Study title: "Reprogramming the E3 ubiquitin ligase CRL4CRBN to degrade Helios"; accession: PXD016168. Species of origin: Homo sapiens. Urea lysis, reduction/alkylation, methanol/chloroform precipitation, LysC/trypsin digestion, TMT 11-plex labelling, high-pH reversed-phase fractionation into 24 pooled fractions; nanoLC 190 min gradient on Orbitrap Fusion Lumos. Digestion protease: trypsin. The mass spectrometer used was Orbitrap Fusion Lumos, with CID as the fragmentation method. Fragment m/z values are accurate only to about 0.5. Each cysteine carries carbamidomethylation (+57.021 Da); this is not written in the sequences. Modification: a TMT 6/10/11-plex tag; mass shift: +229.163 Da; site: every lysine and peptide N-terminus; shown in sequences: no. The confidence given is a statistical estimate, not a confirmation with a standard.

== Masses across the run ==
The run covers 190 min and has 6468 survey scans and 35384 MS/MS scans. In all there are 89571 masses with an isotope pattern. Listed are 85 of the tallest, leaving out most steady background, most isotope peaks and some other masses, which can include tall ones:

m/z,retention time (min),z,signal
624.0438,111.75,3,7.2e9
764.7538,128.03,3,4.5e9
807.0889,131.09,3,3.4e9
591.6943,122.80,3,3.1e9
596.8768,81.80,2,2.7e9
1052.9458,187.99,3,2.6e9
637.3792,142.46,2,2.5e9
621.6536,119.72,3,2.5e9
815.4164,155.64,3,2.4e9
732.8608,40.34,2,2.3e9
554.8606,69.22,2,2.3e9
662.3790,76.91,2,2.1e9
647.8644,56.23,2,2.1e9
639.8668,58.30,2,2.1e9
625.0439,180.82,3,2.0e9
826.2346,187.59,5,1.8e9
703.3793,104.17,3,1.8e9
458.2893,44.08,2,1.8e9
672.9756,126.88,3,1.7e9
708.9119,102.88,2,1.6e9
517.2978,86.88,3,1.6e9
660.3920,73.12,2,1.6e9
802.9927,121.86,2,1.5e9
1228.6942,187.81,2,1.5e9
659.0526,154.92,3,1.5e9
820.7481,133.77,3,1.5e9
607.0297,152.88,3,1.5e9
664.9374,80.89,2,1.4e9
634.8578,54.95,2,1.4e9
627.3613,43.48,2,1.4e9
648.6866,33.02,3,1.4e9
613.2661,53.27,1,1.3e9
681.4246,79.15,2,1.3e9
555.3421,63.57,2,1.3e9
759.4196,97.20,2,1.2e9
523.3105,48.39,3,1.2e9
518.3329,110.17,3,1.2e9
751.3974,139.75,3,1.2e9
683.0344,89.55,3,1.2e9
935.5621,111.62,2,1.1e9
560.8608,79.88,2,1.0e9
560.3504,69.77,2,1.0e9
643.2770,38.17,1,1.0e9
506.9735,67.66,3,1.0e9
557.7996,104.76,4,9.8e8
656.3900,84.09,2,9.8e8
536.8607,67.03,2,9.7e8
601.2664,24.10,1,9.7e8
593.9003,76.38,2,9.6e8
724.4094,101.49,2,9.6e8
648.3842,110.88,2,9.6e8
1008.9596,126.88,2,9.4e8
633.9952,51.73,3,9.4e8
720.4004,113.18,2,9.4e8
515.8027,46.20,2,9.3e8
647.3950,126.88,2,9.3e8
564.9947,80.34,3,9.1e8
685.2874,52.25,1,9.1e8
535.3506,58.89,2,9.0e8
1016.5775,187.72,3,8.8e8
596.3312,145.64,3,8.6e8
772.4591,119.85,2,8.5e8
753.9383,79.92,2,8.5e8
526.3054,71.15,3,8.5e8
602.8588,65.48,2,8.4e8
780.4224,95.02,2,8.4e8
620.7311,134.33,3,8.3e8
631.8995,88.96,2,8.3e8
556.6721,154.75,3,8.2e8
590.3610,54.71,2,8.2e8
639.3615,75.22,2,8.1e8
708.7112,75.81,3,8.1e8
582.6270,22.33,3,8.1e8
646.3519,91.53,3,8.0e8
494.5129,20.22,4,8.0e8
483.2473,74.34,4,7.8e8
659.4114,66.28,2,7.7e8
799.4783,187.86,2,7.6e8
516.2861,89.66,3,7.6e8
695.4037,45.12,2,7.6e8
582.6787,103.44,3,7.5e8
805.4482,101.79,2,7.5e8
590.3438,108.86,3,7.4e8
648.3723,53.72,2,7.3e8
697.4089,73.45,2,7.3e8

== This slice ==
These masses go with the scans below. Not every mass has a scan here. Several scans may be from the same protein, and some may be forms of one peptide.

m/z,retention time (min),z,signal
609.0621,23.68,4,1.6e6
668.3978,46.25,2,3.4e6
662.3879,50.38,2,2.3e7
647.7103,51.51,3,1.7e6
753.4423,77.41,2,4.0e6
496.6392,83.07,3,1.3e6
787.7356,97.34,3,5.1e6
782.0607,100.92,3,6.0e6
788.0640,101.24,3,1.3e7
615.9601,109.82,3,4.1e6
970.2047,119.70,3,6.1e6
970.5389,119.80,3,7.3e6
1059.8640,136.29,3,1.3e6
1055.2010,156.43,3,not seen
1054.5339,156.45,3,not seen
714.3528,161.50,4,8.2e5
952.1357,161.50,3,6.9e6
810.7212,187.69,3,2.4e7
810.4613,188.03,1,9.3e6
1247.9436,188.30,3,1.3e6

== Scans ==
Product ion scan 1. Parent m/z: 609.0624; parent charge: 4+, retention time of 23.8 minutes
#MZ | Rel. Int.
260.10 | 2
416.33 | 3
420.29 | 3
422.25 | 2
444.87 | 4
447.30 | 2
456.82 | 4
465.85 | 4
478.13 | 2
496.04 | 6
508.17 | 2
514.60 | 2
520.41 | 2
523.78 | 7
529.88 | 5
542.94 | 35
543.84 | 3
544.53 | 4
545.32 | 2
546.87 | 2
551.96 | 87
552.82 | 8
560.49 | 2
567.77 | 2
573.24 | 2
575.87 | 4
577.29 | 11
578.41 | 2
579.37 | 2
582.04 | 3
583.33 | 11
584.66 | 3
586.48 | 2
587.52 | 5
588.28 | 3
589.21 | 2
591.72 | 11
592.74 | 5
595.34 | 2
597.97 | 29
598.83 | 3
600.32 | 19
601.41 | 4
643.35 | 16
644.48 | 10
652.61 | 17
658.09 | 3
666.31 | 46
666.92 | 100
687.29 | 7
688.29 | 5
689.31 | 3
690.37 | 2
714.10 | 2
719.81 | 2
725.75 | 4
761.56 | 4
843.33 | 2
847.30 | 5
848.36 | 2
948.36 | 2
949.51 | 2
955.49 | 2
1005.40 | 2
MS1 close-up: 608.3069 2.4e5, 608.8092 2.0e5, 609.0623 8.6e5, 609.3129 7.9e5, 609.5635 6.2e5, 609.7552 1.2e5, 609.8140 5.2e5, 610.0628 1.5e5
Peptide call: GNLELRPGGAHPGTCSPSRPGS
Reliability: high
Source protein: CDK5 regulatory subunit-associated protein 2 (CDK5RAP2, Q96SN8)
Fragment matches: y4 = 416.33 | y11-H2O²⁺ = 542.94 | y11²⁺ = 551.96 | b15-H2O³⁺ or b15-NH3³⁺ = 577.29 | y6-NH3 or b15³⁺ = 583.33 | y18-H2O³⁺ = 591.72 | b10²⁺ or y18³⁺ = 597.97 | y6 = 600.32 | y6 iso1 = 601.41 | b4 = 643.35 | b11²⁺ = 666.31 | y7 = 687.29 | y16²⁺ = 761.56 | y8 = 847.30 | y8 iso1 = 848.36 | y9 = 948.36 | y10 = 1005.40

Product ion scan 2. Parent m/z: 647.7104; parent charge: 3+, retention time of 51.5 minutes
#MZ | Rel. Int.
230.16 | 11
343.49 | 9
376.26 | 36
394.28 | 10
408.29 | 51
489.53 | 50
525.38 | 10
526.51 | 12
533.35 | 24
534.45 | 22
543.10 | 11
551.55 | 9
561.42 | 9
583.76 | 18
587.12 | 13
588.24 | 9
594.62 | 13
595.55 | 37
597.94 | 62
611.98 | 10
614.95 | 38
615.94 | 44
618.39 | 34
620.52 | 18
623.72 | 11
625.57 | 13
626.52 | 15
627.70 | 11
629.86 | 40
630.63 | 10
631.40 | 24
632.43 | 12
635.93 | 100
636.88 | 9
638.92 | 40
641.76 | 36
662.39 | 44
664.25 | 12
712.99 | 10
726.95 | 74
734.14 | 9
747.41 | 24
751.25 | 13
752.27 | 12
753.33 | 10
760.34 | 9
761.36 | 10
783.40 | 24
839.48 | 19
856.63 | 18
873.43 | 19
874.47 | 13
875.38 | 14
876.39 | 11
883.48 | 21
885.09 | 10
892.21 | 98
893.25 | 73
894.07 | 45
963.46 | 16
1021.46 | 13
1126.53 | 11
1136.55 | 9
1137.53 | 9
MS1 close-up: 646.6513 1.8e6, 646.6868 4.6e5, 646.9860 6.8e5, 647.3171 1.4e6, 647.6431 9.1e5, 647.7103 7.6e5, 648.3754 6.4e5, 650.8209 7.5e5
Peptide call: KVEYSEEELK
Reliability: high
Source protein: X-ray repair cross-complementing protein 6 (XRCC6, P12956)
Fragment matches: y1 = 376.26 | b3²⁺ = 408.29 | y2 = 489.53 | b5²⁺ = 533.35 | b6²⁺ = 597.94 | y3 = 618.39 | precursor-H2O³⁺ = 641.76 | b7²⁺ = 662.39 | b8²⁺ = 726.95 | y4 = 747.41 | b9²⁺ = 783.40 | y6 = 963.46 | y7 = 1126.53

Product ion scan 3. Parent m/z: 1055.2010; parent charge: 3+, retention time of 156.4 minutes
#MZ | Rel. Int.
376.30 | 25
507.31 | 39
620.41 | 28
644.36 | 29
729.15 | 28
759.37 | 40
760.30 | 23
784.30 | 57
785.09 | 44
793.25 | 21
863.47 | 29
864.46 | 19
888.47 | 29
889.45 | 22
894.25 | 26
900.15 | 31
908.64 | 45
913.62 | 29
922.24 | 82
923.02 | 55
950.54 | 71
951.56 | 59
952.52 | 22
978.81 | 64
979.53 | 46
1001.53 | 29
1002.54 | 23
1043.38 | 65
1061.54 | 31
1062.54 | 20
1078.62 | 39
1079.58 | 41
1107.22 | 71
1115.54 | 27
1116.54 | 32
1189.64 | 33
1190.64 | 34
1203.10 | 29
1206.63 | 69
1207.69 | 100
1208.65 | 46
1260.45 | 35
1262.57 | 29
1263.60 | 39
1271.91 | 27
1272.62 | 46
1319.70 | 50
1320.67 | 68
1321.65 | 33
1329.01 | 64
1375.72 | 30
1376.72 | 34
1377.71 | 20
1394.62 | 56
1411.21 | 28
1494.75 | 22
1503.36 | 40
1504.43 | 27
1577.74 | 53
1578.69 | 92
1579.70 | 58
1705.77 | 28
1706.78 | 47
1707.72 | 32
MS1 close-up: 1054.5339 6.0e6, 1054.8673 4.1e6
Peptide call: IGEDDEINFLSDQ(deam)HLQQSNEIMK selected as M+1
Reliability: very low
Lower-ranked matches: IGEDDEIN(deam)FLSDQHLQQSNEIMK selected as M+1 (very low); IGEDDEINFLSDQHLQQSN(deam)EIMK selected as M+1 (very low); IGEDDEINFLSDQHLQ(deam)QSNEIMK selected as M+1 (very low)
Source protein: CDK5 regulatory subunit-associated protein 2 (CDK5RAP2, Q96SN8), if the peptide is right
Fragment matches (top candidate): y1 = 376.30 | y2 = 507.31 | y3 = 620.41 | b4 = 644.36 | y10²⁺ = 729.15 | b5 = 759.37 | b5 iso1 = 760.30 | y11²⁺ = 793.25 | y5 = 863.47 | y5 iso1 = 864.46 | b6 = 888.47 | b6 iso1 = 889.45 | y13²⁺ = 894.25 | b14-H2O²⁺ = 913.62 | b14²⁺ or y21³⁺ = 922.24 | y6 = 950.54 | b15²⁺ = 978.81 | b7 = 1001.53 | b7 iso1 = 1002.54 | b16²⁺ = 1043.38 | y7 = 1078.62 | b17²⁺ = 1107.22 | b8 = 1115.54 | y18²⁺ = 1203.10 | y8 = 1206.63 | b19²⁺ = 1207.69 | y19²⁺ = 1260.45 | b9 = 1262.57 | b20²⁺ = 1271.91 | y9 = 1319.70 | b21²⁺ = 1329.01 | b10 = 1375.72 | b22²⁺ = 1394.62 | b12 = 1577.74 | b13 = 1706.78 | b13 iso1 = 1707.72

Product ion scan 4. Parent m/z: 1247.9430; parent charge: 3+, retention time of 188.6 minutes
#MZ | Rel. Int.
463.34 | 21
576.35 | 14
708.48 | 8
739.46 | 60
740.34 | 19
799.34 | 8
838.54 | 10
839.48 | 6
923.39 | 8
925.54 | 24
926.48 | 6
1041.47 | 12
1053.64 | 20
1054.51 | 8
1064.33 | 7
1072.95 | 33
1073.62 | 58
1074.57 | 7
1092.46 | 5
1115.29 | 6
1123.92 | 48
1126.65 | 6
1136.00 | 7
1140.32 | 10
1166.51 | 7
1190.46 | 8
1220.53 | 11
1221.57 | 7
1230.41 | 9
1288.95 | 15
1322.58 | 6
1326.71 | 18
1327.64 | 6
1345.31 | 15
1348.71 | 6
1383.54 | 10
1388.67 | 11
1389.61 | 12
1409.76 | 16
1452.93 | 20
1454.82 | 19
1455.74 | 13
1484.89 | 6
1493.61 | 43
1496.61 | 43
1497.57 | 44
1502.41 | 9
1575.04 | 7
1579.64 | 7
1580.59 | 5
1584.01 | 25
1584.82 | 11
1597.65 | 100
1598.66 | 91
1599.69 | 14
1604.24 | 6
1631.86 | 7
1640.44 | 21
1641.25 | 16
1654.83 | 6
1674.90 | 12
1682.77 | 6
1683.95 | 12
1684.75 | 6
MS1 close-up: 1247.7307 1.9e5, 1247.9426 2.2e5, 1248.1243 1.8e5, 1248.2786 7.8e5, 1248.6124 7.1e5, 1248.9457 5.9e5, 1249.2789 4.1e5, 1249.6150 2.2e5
Peptide call: AMFESQSEDELTPFDMSIQCIQSVYISK
Reliability: high
Source protein: X-ray repair cross-complementing protein 6 (XRCC6, P12956)
Fragment matches: y2 = 463.34 | y3 = 576.35 | b4 = 708.48 | y4 = 739.46 | y4 iso1 = 740.34 | b12²⁺ = 799.34 | y5 = 838.54 | y5 iso1 = 839.48 | b6 = 923.39 | y6 = 925.54 | y6 iso1 = 926.48 | y7 = 1053.64 | y7 iso1 = 1054.51 | y16²⁺ = 1072.95 | y17²⁺ = 1123.92 | b20²⁺ = 1288.95 | y9 = 1326.71 | y9 iso1 = 1327.64 | b21²⁺ = 1345.31 | b10 = 1383.54 | b23²⁺ = 1452.93 | y10 = 1454.82 | y10 iso1 = 1455.74 | b11 = 1496.61 | b11 iso1 = 1497.57 | b24²⁺ = 1502.41 | b12-H2O = 1579.64 | b12-H2O iso1 = 1580.59 | b25²⁺ = 1584.01 | b12 = 1597.65 | b12 iso1 = 1598.66 | b26²⁺ = 1640.44 | y12 = 1654.83 | b27-H2O²⁺ = 1674.90 | b27²⁺ = 1683.95

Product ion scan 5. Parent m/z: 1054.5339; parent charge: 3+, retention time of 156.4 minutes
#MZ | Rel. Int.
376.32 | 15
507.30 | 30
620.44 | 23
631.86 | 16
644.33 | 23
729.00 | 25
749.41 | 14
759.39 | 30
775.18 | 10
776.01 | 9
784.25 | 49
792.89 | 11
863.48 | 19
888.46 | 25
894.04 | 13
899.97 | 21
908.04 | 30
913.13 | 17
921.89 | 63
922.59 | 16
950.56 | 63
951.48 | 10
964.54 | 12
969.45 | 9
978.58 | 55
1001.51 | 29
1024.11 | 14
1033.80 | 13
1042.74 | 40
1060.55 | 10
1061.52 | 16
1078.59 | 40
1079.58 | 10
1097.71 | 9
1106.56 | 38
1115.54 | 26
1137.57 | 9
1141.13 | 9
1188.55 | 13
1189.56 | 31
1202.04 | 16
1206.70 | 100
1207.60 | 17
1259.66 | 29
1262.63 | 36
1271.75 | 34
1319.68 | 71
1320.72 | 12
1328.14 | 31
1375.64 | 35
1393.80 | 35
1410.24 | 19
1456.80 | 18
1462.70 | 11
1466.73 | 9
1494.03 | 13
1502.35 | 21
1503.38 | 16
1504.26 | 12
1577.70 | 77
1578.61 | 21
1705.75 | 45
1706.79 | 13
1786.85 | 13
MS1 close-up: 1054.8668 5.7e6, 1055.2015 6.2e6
Peptide call: IGEDDEINFLSDQHLQQSNEIMK
Reliability: high
Source protein: CDK5 regulatory subunit-associated protein 2 (CDK5RAP2, Q96SN8)
Fragment matches: y1 = 376.32 | y2 = 507.30 | y3 = 620.44 | b9²⁺ = 631.86 | b4 = 644.33 | y10²⁺ = 729.00 | y4 = 749.41 | b5 = 759.39 | y11²⁺ = 792.89 | y5 = 863.48 | b6 = 888.46 | y13²⁺ = 894.04 | b14-H2O²⁺ = 913.13 | b14²⁺ = 921.89 | y6 = 950.56 | y6 iso1 = 951.48 | b15-H2O²⁺ = 969.45 | b15²⁺ = 978.58 | b7 = 1001.51 | y15²⁺ = 1024.11 | b16²⁺ = 1042.74 | y7-H2O = 1060.55 | y7-NH3 = 1061.52 | y7 = 1078.59 | y7 iso1 = 1079.58 | b17-H2O²⁺ = 1097.71 | b17²⁺ = 1106.56 | b8 = 1115.54 | y17²⁺ = 1137.57 | b18-H2O²⁺ = 1141.13 | y8-H2O = 1188.55 | y18²⁺ = 1202.04 | y8 = 1206.70 | y8 iso1 = 1207.60 | y19²⁺ = 1259.66 | b9 = 1262.63 | b20²⁺ = 1271.75 | y9 = 1319.68 | y9 iso1 = 1320.72 | b21²⁺ = 1328.14 | b10 = 1375.64 | b22²⁺ = 1393.80 | y22²⁺ = 1410.24 | y10 = 1456.80 | b11 = 1462.70 | b12 = 1577.70 | b12 iso1 = 1578.61 | b13 = 1705.75 | b13 iso1 = 1706.79 | y13 = 1786.85

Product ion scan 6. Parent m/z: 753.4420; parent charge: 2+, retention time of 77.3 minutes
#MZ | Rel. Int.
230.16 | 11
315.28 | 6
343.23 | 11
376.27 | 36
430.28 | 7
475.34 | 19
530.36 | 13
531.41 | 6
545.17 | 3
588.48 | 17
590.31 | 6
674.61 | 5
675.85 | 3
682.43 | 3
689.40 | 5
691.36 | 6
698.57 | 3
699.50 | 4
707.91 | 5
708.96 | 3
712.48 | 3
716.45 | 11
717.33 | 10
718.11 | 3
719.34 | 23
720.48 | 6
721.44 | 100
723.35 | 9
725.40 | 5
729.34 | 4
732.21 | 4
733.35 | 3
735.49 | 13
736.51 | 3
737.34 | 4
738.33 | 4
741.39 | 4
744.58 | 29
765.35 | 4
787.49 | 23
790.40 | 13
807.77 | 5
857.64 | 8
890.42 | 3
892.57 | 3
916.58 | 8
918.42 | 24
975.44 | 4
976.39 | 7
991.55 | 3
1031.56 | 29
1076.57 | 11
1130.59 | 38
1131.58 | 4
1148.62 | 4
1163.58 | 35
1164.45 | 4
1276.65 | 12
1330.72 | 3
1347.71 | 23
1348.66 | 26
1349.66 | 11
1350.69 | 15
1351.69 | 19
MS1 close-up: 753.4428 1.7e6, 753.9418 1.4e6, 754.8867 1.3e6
Peptide call: LSCEAQLVK
Reliability: high
Source protein: CDK5 regulatory subunit-associated protein 2 (CDK5RAP2, Q96SN8)
Fragment matches: a1 = 315.28 | b1 = 343.23 | y1 = 376.27 | b2 = 430.28 | y2 = 475.34 | y3 = 588.48 | b3 = 590.31 | a4 = 691.36 | y4-NH3 = 699.50 | y4 = 716.45 | b4 = 719.34 | b4 iso1 = 720.48 | precursor-H2O²⁺ = 744.58 | y5 = 787.49 | b5 = 790.40 | a6 = 890.42 | y6 = 916.58 | b6 = 918.42 | b7 = 1031.56 | y7 = 1076.57 | b8 = 1130.59 | b8 iso1 = 1131.58 | y8 = 1163.58 | y8 iso1 = 1164.45

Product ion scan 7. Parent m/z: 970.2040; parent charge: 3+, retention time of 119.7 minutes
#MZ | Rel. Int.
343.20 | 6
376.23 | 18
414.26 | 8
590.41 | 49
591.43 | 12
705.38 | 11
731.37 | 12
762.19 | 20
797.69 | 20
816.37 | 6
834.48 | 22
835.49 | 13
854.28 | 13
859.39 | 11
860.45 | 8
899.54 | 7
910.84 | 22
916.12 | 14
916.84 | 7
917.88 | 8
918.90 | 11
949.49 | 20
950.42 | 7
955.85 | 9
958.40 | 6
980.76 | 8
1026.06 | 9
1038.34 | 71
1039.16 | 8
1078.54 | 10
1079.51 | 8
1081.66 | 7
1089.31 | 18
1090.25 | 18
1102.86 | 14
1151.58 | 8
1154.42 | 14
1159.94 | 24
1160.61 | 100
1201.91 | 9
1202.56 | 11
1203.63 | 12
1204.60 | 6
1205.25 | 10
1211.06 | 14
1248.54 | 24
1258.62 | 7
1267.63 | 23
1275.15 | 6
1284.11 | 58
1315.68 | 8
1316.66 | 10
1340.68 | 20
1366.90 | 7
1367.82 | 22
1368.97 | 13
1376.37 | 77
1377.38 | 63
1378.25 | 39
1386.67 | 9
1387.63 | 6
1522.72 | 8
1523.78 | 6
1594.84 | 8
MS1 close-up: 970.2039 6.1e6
Peptide call: LASTEQTELLASKEDEDTIK
Reliability: high
Source protein: CDK5 regulatory subunit-associated protein 2 (CDK5RAP2, Q96SN8)
Fragment matches: b1 = 343.20 | y1 = 376.23 | b2 = 414.26 | y3 = 590.41 | y3 iso1 = 591.43 | y4 = 705.38 | b5 = 731.37 | y9²⁺ = 762.19 | y5-H2O = 816.37 | y5 = 834.48 | y5 iso1 = 835.49 | y11²⁺ = 854.28 | b6 = 859.39 | b6 iso1 = 860.45 | y12²⁺ = 910.84 | b13²⁺ = 916.12 | y6 = 949.49 | y6 iso1 = 950.42 | b14²⁺ = 980.76 | y14²⁺ = 1026.06 | b15²⁺ = 1038.34 | y7 = 1078.54 | y7 iso1 = 1079.51 | b16²⁺ = 1102.86 | y16²⁺ = 1154.42 | b17²⁺ = 1159.94 | b9 = 1202.56 | b18²⁺ = 1211.06 | y18²⁺ = 1248.54 | b19²⁺ = 1267.63 | y19²⁺ = 1284.11 | b10 = 1315.68 | b11 = 1386.67 | b11 iso1 = 1387.63 | y9 = 1522.72 | y9 iso1 = 1523.78

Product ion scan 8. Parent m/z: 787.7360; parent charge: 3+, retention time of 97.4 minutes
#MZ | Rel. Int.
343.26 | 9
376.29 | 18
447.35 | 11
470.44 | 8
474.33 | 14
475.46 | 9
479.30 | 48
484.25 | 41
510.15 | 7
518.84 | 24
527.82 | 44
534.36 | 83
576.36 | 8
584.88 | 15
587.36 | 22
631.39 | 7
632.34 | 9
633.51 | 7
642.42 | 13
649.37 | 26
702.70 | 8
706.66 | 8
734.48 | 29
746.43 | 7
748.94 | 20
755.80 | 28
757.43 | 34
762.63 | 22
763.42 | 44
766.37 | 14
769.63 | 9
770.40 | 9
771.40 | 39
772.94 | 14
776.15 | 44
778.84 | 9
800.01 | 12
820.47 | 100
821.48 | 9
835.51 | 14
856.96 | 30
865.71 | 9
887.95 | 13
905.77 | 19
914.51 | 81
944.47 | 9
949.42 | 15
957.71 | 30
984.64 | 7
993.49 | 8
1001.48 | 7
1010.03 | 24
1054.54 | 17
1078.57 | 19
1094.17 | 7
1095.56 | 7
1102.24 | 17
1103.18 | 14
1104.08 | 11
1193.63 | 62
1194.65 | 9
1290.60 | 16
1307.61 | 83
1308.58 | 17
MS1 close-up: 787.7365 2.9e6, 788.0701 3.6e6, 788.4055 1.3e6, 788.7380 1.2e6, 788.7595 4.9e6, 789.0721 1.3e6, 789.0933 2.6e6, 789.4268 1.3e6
Peptide call: IMLFTNEDNPHGNDSAK
Reliability: high
Source protein: X-ray repair cross-complementing protein 6 (XRCC6, P12956)
Fragment matches: b1 = 343.26 | y1 = 376.29 | y2 = 447.35 | b2 = 474.33 | y7²⁺ = 479.30 | y8-H2O²⁺ = 518.84 | y8²⁺ = 527.82 | y3 = 534.36 | y9²⁺ = 584.88 | b3 = 587.36 | y4-H2O = 631.39 | y4-NH3 = 632.34 | y10²⁺ = 642.42 | y4 = 649.37 | b4 = 734.48 | y5-NH3 = 746.43 | b11-H2O²⁺ = 762.63 | y5 = 763.42 | b11²⁺ = 771.40 | b12²⁺ = 800.01 | y6 = 820.47 | y6 iso1 = 821.48 | b5 = 835.51 | b13²⁺ = 856.96 | y14²⁺ = 887.95 | b14²⁺ = 914.51 | y15²⁺ = 944.47 | y7 or b15²⁺ = 957.71 | b16-H2O²⁺ = 984.64 | b16²⁺ = 993.49 | y16²⁺ = 1010.03 | y8 = 1054.54 | b7 = 1078.57 | b8 = 1193.63 | b8 iso1 = 1194.65 | b9-NH3 = 1290.60 | b9 = 1307.61 | b9 iso1 = 1308.58

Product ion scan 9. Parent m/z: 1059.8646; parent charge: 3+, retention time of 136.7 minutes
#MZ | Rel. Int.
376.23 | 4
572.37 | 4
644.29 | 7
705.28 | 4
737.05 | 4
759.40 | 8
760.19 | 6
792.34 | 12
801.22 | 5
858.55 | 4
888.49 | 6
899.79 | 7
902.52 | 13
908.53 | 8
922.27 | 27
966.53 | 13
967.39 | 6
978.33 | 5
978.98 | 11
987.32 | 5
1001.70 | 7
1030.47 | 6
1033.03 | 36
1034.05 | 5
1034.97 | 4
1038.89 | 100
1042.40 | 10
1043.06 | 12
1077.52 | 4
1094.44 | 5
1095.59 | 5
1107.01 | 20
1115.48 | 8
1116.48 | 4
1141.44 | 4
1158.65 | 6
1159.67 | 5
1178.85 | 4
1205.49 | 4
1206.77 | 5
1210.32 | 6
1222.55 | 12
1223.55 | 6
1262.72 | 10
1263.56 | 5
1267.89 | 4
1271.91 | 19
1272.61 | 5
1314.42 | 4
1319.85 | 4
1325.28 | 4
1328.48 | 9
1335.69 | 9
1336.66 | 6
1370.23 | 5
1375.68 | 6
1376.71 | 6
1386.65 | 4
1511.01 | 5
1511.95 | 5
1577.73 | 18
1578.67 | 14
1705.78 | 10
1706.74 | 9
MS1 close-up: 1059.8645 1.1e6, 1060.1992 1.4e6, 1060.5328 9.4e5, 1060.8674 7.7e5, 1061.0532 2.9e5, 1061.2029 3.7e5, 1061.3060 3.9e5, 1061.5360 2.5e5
Against scan 5, the neutral mass is about 15.99 Da heavier. Shared peaks include scan 5's b13, b14²⁺, b15²⁺, b16²⁺, b17²⁺, b20²⁺, b21²⁺ and y1. Shifted by that mass, divided by the ion's charge: that scan's y6 to 966.53, y7 to 1094.44, y8 to 1222.55, y9 to 1335.69, y10²⁺ to 737.05.
Peptide call: IGEDDEINFLSDQHLQQSNEIM(ox)K
Reliability: high
Source protein: CDK5 regulatory subunit-associated protein 2 (CDK5RAP2, Q96SN8)
Fragment matches: y1 = 376.23 | b4 = 644.29 | y10²⁺ = 737.05 | b5 = 759.40 | y11-NH3²⁺ or y11-H2O²⁺ = 792.34 | y12²⁺ = 858.55 | b6 = 888.49 | b14²⁺ = 922.27 | y6 = 966.53 | y6 iso1 = 967.39 | b15²⁺ = 978.98 | b16²⁺ = 1042.40 | y7-NH3 = 1077.52 | y7 = 1094.44 | y7 iso1 = 1095.59 | b17²⁺ = 1107.01 | b8 = 1115.48 | b8 iso1 = 1116.48 | y8-NH3 = 1205.49 | y18²⁺ = 1210.32 | y8 = 1222.55 | y8 iso1 = 1223.55 | b20-H2O²⁺ or b9 = 1262.72 | y19²⁺ = 1267.89 | b20²⁺ = 1271.91 | y20²⁺ = 1325.28 | b21²⁺ = 1328.48 | y9 = 1335.69 | y9 iso1 = 1336.66 | b10 = 1375.68 | b10 iso1 = 1376.71 | b12 = 1577.73 | b12 iso1 = 1578.67 | b13 = 1705.78 | b13 iso1 = 1706.74

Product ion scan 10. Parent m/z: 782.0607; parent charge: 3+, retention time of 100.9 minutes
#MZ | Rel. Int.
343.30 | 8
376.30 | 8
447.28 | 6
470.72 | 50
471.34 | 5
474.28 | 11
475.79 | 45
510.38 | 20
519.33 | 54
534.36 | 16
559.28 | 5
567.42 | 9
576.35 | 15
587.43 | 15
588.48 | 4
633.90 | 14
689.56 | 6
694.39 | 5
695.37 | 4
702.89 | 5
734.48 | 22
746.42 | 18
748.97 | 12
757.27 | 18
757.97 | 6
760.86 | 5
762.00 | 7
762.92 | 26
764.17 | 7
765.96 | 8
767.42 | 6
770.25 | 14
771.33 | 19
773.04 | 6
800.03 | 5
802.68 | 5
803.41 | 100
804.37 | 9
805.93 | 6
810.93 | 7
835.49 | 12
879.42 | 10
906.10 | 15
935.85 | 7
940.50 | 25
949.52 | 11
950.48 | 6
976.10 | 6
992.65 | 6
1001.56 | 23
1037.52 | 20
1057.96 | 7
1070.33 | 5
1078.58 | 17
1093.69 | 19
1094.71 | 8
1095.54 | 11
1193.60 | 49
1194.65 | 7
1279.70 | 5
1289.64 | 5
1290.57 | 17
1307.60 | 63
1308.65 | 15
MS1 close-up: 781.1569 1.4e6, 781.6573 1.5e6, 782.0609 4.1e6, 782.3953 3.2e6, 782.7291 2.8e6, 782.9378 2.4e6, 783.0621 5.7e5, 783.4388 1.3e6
Compared with scan 8, this peptide measures about 17.03 Da lighter. Recurring here: scan 8's b7, b8, b9, b11²⁺, b12²⁺, y1, y2 and y3. Moved by the same mass, divided by the ion's charge: that scan's b14²⁺ to 906.10, y5 to 746.42, y6 to 803.41, y7²⁺ to 470.72, y8 to 1037.52.
Peptide call: IMLFTNEDNPHGN(-nh3)DSAK
Reliability: medium
Source protein: X-ray repair cross-complementing protein 6 (XRCC6, P12956), if the peptide is right
Fragment matches: b1 = 343.30 | y1 = 376.30 | y2 = 447.28 | y7²⁺ = 470.72 | b2 = 474.28 | y8-H2O²⁺ = 510.38 | y8²⁺ = 519.33 | y3 = 534.36 | y9-H2O²⁺ = 567.42 | y9²⁺ = 576.35 | b3 = 587.43 | y10²⁺ = 633.90 | b10²⁺ = 702.89 | b4 = 734.48 | y5 = 746.42 | b11²⁺ = 771.33 | b12²⁺ = 800.03 | y6 = 803.41 | y6 iso1 = 804.37 | y13²⁺ = 805.93 | b5 = 835.49 | y14²⁺ = 879.42 | b14²⁺ = 906.10 | y15²⁺ = 935.85 | y7 = 940.50 | b6 or b15²⁺ = 949.52 | b16-H2O²⁺ = 976.10 | y16-H2O²⁺ = 992.65 | y16²⁺ = 1001.56 | y8 = 1037.52 | b7 = 1078.58 | b8 = 1193.60 | b8 iso1 = 1194.65 | b9-H2O = 1289.64 | b9 = 1307.60 | b9 iso1 = 1308.65

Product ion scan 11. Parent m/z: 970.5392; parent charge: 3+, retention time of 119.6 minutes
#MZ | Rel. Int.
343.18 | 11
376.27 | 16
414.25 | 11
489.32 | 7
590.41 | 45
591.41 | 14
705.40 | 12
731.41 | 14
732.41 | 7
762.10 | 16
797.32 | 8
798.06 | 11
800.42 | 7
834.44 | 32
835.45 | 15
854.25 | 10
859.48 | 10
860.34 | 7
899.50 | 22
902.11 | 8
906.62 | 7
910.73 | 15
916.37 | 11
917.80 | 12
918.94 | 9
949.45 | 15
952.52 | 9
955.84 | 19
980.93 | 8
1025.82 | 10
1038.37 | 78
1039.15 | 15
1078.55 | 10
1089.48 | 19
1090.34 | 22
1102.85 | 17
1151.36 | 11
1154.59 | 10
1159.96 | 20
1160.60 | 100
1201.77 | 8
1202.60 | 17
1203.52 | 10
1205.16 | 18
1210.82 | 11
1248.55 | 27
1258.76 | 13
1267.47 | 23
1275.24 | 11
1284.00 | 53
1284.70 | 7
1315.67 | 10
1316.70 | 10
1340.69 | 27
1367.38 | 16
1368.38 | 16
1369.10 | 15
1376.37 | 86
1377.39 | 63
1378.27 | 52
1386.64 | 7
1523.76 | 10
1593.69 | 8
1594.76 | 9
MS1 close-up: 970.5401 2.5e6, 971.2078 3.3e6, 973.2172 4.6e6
Peptide call: LASTEQTELLASKEDEDTIK selected as M+1
Reliability: high
Source protein: CDK5 regulatory subunit-associated protein 2 (CDK5RAP2, Q96SN8)
Fragment matches: b1 = 343.18 | y1 = 376.27 | b2 = 414.25 | y2 = 489.32 | y3 = 590.41 | y3 iso1 = 591.41 | y4 = 705.40 | b5 = 731.41 | b5 iso1 = 732.41 | y9²⁺ = 762.10 | y10²⁺ = 797.32 | y5 = 834.44 | y5 iso1 = 835.45 | y11²⁺ = 854.25 | b6 = 859.48 | y12²⁺ = 910.73 | b13²⁺ = 916.37 | y6 = 949.45 | b14²⁺ = 980.93 | y14²⁺ = 1025.82 | b15²⁺ = 1038.37 | y7 = 1078.55 | b8 or y15²⁺ = 1089.48 | b16²⁺ = 1102.85 | y16²⁺ = 1154.59 | b17²⁺ = 1160.60 | b18-H2O²⁺ = 1201.77 | b9 = 1202.60 | b9 iso1 = 1203.52 | b18²⁺ = 1210.82 | y18²⁺ = 1248.55 | b19²⁺ = 1267.47 | y19²⁺ = 1284.00 | b10 = 1315.67 | b10 iso1 = 1316.70 | b11 = 1386.64

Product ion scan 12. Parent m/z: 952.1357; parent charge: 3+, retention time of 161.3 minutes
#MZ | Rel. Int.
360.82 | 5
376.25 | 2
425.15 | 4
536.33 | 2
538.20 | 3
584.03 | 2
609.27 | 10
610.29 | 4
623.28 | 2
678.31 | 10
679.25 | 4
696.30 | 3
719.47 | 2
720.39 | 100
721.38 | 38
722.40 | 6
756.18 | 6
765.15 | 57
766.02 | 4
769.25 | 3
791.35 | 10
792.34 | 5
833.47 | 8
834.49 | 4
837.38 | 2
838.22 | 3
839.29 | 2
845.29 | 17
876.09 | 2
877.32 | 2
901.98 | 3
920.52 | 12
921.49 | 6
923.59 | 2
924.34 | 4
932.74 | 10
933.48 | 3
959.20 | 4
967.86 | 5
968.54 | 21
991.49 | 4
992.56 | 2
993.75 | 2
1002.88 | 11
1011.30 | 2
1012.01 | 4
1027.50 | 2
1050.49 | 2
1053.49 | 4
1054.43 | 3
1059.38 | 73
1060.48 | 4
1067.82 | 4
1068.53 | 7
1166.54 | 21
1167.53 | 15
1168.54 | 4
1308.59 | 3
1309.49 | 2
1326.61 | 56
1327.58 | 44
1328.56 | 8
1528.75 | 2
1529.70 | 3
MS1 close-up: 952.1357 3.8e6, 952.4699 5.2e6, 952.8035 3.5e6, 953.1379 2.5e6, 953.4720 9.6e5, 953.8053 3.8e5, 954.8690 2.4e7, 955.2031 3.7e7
Peptide call: SYEIDSEICPPDDLASLPSCK
Reliability: high
Source protein: CDK5 regulatory subunit-associated protein 2 (CDK5RAP2, Q96SN8)
Fragment matches: y4²⁺ = 360.82 | y1 = 376.25 | y2 = 536.33 | b3 = 609.27 | y3 = 623.28 | y4 = 720.39 | y4 iso1 = 721.38 | b4 = 722.40 | y12²⁺ = 765.15 | y5 = 833.47 | y5 iso1 = 834.49 | b5 = 837.38 | y13²⁺ = 845.29 | y6 = 920.52 | y6 iso1 = 921.49 | b14²⁺ = 932.74 | b15²⁺ = 967.86 | y7 = 991.49 | y7 iso1 = 992.56 | b16-H2O²⁺ or b16-NH3²⁺ = 1002.88 | b7 = 1053.49 | b7 iso1 = 1054.43 | b17-H2O²⁺ = 1059.38 | b8 = 1166.54 | b8 iso1 = 1167.53 | b9-H2O = 1308.59 | b9-H2O iso1 = 1309.49 | b9 = 1326.61 | b9 iso1 = 1327.58 | y12 = 1528.75

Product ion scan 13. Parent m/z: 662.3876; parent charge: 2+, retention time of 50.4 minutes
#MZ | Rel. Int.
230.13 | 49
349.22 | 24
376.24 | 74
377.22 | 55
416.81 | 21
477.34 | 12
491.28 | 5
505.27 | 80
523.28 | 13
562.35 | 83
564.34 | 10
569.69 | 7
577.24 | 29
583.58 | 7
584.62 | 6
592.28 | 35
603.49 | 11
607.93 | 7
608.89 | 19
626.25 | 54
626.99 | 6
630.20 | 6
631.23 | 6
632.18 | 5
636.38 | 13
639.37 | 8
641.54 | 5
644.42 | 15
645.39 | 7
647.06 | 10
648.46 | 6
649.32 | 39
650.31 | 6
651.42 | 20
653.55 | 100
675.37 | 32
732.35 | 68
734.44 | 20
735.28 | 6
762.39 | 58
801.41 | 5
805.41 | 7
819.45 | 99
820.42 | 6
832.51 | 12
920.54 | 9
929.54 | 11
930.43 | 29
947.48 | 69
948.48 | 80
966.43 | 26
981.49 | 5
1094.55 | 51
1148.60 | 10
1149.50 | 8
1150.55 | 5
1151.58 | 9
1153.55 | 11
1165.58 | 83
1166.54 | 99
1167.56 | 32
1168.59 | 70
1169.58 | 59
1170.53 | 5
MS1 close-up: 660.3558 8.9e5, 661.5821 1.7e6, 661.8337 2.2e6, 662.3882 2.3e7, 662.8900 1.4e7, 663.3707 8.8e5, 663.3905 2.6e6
Peptide call: FQSGIGEK
Reliability: high
Source protein: Peroxisomal carnitine O-octanoyltransferase (CROT, Q9UKG9)
Fragment matches: a1 = 349.22 | y1 = 376.24 | a2 = 477.34 | y2 or b2 = 505.27 | y3 = 562.35 | a3 = 564.34 | b3 = 592.28 | b4-H2O = 631.23 | b4 = 649.32 | b4 iso1 = 650.31 | precursor-H2O²⁺ = 653.55 | y4 = 675.37 | y5 = 732.35 | a5 = 734.44 | b5 = 762.39 | y6 = 819.45 | y6 iso1 = 820.42 | y7-H2O = 929.54 | b7-H2O or y7-NH3 = 930.43 | y7 = 947.48 | b7 = 948.48

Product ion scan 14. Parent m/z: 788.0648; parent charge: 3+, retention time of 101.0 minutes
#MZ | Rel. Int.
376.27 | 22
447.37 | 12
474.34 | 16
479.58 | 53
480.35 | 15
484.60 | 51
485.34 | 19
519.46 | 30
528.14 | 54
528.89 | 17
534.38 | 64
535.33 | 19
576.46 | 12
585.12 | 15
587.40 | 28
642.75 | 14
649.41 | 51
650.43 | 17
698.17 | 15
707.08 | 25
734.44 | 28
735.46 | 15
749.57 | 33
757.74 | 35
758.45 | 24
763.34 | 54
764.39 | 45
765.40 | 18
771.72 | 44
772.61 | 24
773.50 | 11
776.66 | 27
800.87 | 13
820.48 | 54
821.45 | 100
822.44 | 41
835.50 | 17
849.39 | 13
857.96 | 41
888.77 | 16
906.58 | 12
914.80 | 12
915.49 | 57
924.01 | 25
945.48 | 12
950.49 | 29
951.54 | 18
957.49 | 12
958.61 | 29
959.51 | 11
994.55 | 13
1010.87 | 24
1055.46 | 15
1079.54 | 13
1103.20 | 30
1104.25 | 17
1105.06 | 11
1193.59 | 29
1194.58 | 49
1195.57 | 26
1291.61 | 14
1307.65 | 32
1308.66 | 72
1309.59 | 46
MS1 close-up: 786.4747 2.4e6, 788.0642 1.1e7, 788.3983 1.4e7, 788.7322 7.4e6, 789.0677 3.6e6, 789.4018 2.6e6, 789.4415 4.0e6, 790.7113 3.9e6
Compared with scan 8, the neutral mass is about 0.99 Da heavier. The peaks in common include scan 8's y1, y2, y3, y4, y5, y6, y8²⁺ and y9²⁺.
Peptide call: IMLFTN(deam)EDNPHGNDSAK
Reliability: medium
Lower-ranked matches: IMLFTNEDN(deam)PHGNDSAK (very low)
Localization is not certain.
Source protein: X-ray repair cross-complementing protein 6 (XRCC6, P12956)
Fragment matches (top candidate): y1 = 376.27 | y2 = 447.37 | b2 = 474.34 | y8²⁺ = 528.14 | y3 = 534.38 | y3 iso1 = 535.33 | y9²⁺ = 585.12 | b3 = 587.40 | y4 = 649.41 | y4 iso1 = 650.43 | y11²⁺ = 707.08 | b4 = 734.44 | b4 iso1 = 735.46 | y5 = 763.34 | b11²⁺ = 771.72 | b12²⁺ = 800.87 | y6 = 820.48 | b5 = 835.50 | b14²⁺ = 914.80 | b6 = 950.49 | b6 iso1 = 951.54 | y7 = 957.49 | b15²⁺ = 958.61 | b7 = 1079.54 | b8 = 1194.58 | b8 iso1 = 1195.57 | b9 = 1308.66 | b9 iso1 = 1309.59

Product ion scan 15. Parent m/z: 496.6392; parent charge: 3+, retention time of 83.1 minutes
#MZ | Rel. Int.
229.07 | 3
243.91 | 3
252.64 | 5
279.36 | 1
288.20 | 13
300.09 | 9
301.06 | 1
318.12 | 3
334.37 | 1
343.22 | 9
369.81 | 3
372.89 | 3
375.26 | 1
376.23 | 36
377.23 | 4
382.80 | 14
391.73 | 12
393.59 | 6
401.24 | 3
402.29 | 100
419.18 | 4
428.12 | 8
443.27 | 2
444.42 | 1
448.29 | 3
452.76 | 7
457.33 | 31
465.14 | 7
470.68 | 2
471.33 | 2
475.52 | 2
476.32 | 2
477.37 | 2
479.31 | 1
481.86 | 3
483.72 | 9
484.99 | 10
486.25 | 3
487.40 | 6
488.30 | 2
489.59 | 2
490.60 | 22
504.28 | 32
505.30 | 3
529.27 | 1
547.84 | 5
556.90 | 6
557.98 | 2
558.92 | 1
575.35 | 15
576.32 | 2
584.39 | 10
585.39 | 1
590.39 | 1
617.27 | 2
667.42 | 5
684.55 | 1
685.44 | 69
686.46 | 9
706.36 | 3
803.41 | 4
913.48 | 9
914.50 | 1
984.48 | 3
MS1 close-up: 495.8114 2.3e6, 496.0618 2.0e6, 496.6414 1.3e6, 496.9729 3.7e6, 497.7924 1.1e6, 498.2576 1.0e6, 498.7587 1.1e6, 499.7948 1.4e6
Peptide call: QILTPMAQK
Reliability: high
Source protein: Pumilio homolog 3 (PUM3, Q15397)
Fragment matches: y2²⁺ = 252.64 | y3²⁺ = 288.20 | b4²⁺ = 343.22 | y1 = 376.23 | y1 iso1 = 377.23 | b5-H2O²⁺ = 382.80 | b5²⁺ = 391.73 | y5²⁺ = 402.29 | b6-H2O²⁺ = 448.29 | y6²⁺ = 452.76 | b6²⁺ = 457.33 | b7-H2O²⁺ = 483.72 | y2-H2O = 486.25 | precursor-H2O³⁺ = 490.60 | y2 = 504.28 | y2 iso1 = 505.30 | b8-H2O²⁺ = 547.84 | y3 = 575.35 | y3 iso1 = 576.32 | b3 = 584.39 | b3 iso1 = 585.39 | b4-H2O = 667.42 | b4 = 685.44 | b4 iso1 = 686.46 | y4 = 706.36 | y5 = 803.41 | b6 = 913.48 | b6 iso1 = 914.50 | b7 = 984.48

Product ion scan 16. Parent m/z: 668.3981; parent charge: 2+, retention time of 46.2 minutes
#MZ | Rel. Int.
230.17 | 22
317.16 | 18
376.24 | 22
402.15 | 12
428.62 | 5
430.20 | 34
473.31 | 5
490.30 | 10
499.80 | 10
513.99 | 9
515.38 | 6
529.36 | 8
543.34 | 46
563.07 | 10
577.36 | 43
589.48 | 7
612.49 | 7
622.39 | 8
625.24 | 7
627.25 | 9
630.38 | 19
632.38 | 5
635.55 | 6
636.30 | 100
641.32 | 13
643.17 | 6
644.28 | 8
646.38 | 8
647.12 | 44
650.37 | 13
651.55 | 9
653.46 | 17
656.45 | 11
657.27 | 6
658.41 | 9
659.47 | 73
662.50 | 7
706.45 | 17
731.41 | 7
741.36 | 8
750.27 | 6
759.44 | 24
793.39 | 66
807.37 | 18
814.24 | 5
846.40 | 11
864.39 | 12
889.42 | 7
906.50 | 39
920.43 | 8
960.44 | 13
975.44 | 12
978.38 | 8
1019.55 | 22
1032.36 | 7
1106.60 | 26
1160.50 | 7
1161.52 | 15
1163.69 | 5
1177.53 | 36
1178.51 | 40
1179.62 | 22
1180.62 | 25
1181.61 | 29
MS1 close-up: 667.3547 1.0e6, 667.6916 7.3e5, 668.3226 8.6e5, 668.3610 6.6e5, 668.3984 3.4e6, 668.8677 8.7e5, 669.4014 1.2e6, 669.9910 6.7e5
Peptide call: SLLSESNK
Reliability: high
Source protein: CDK5 regulatory subunit-associated protein 2 (CDK5RAP2, Q96SN8)
Fragment matches: b1 = 317.16 | y1 = 376.24 | a2 = 402.15 | b2 = 430.20 | y2-NH3 = 473.31 | y2 = 490.30 | a3 = 515.38 | b3 = 543.34 | y3 = 577.36 | b4-H2O = 612.49 | b4 = 630.38 | precursor-H2O²⁺ = 659.47 | y4 = 706.45 | a5 = 731.41 | b5-H2O = 741.36 | b5 = 759.44 | y5 = 793.39 | b6 = 846.40 | y6-NH3 = 889.42 | y6 = 906.50 | b7 = 960.44 | y7 = 1019.55

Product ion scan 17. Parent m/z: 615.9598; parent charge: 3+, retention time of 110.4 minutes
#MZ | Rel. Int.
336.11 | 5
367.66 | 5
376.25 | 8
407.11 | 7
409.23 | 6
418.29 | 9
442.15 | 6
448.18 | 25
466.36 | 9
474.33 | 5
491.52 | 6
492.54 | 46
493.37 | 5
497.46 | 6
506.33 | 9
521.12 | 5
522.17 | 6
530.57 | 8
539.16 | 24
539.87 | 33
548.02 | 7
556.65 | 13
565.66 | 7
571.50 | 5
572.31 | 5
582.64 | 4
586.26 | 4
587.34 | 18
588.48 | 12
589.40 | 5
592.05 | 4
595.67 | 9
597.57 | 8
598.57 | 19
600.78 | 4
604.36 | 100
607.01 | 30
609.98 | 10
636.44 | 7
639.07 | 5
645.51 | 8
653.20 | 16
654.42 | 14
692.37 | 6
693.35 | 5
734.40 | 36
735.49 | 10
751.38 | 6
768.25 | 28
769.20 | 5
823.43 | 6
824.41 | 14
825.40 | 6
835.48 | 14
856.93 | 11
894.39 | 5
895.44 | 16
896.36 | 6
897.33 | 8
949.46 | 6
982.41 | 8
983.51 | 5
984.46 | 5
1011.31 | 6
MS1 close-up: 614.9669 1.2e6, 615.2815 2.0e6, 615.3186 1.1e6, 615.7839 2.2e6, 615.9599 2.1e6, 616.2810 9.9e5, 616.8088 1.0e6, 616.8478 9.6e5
Against scan 8, this peptide measures about 515.33 Da lighter. Recurring here: that scan's b2, b3, b4, b5 and b13²⁺. Moved by the same mass: scan 8's y8 to 539.16 (y5 here).
Peptide call: IMLFTNEDNPHGND
Reliability: high
Source protein: X-ray repair cross-complementing protein 6 (XRCC6, P12956)
Fragment matches: b5²⁺ = 418.29 | y4 = 442.15 | b2 = 474.33 | y9²⁺ = 506.33 | y5-NH3 = 522.17 | y5 = 539.16 | b7²⁺ = 539.87 | y10²⁺ = 556.65 | b3 = 587.34 | b8²⁺ = 597.57 | precursor-H2O³⁺ = 609.98 | y6 = 653.20 | b4 = 734.40 | b4 iso1 = 735.49 | y7 = 768.25 | y7 iso1 = 769.20 | b5 = 835.48 | b13²⁺ = 856.93 | y8 = 897.33 | b6 = 949.46 | y9 = 1011.31

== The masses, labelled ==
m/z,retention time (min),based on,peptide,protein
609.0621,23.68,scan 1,GNLELRPGGAHPGTCSPSRPGS,CDK5RAP2
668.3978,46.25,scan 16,SLLSESNK,CDK5RAP2
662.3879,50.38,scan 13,FQSGIGEK,CROT
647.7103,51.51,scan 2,KVEYSEEELK,XRCC6
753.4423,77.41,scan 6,LSCEAQLVK,CDK5RAP2
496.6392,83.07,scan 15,QILTPMAQK,PUM3
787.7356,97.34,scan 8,IMLFTNEDNPHGNDSAK,XRCC6
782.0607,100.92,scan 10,IMLFTNEDNPHGN(-nh3)DSAK (uncertain),"XRCC6, if the peptide is right"
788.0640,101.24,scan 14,IMLFTN(deam)EDNPHGNDSAK (site uncertain),XRCC6
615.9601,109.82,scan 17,IMLFTNEDNPHGND,XRCC6
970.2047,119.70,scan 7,LASTEQTELLASKEDEDTIK,CDK5RAP2
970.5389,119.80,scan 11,LASTEQTELLASKEDEDTIK selected as M+1,CDK5RAP2
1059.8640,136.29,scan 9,IGEDDEINFLSDQHLQQSNEIM(ox)K,CDK5RAP2
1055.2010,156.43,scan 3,IGEDDEINFLSDQ(deam)HLQQSNEIMK selected as M+1 (only a guess),"CDK5RAP2, if the peptide is right"
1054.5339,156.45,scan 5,IGEDDEINFLSDQHLQQSNEIMK,CDK5RAP2
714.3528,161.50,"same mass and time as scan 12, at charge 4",SYEIDSEICPPDDLASLPSCK,CDK5RAP2
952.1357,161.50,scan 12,SYEIDSEICPPDDLASLPSCK,CDK5RAP2
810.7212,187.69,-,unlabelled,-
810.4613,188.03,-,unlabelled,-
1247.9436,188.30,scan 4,AMFESQSEDELTPFDMSIQCIQSVYISK,XRCC6

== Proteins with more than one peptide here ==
- Scans 1, 5, 6, 7, 9, 11, 12 and 16: 6 peptides of CDK5 regulatory subunit-associated protein 2 (CDK5RAP2, Q96SN8). These scans cover residues 463-470, 695-737, 851-859, 1046-1066 and 1872-1893 of its 1893 residues. Scan 3 may belong here too.
- Scans 2, 4, 8, 14 and 17: 4 peptides of X-ray repair cross-complementing protein 6 (XRCC6, P12956). These scans cover residues 47-74, 166-182 and 556-565 of its 609 residues. Scan 10 may belong here too.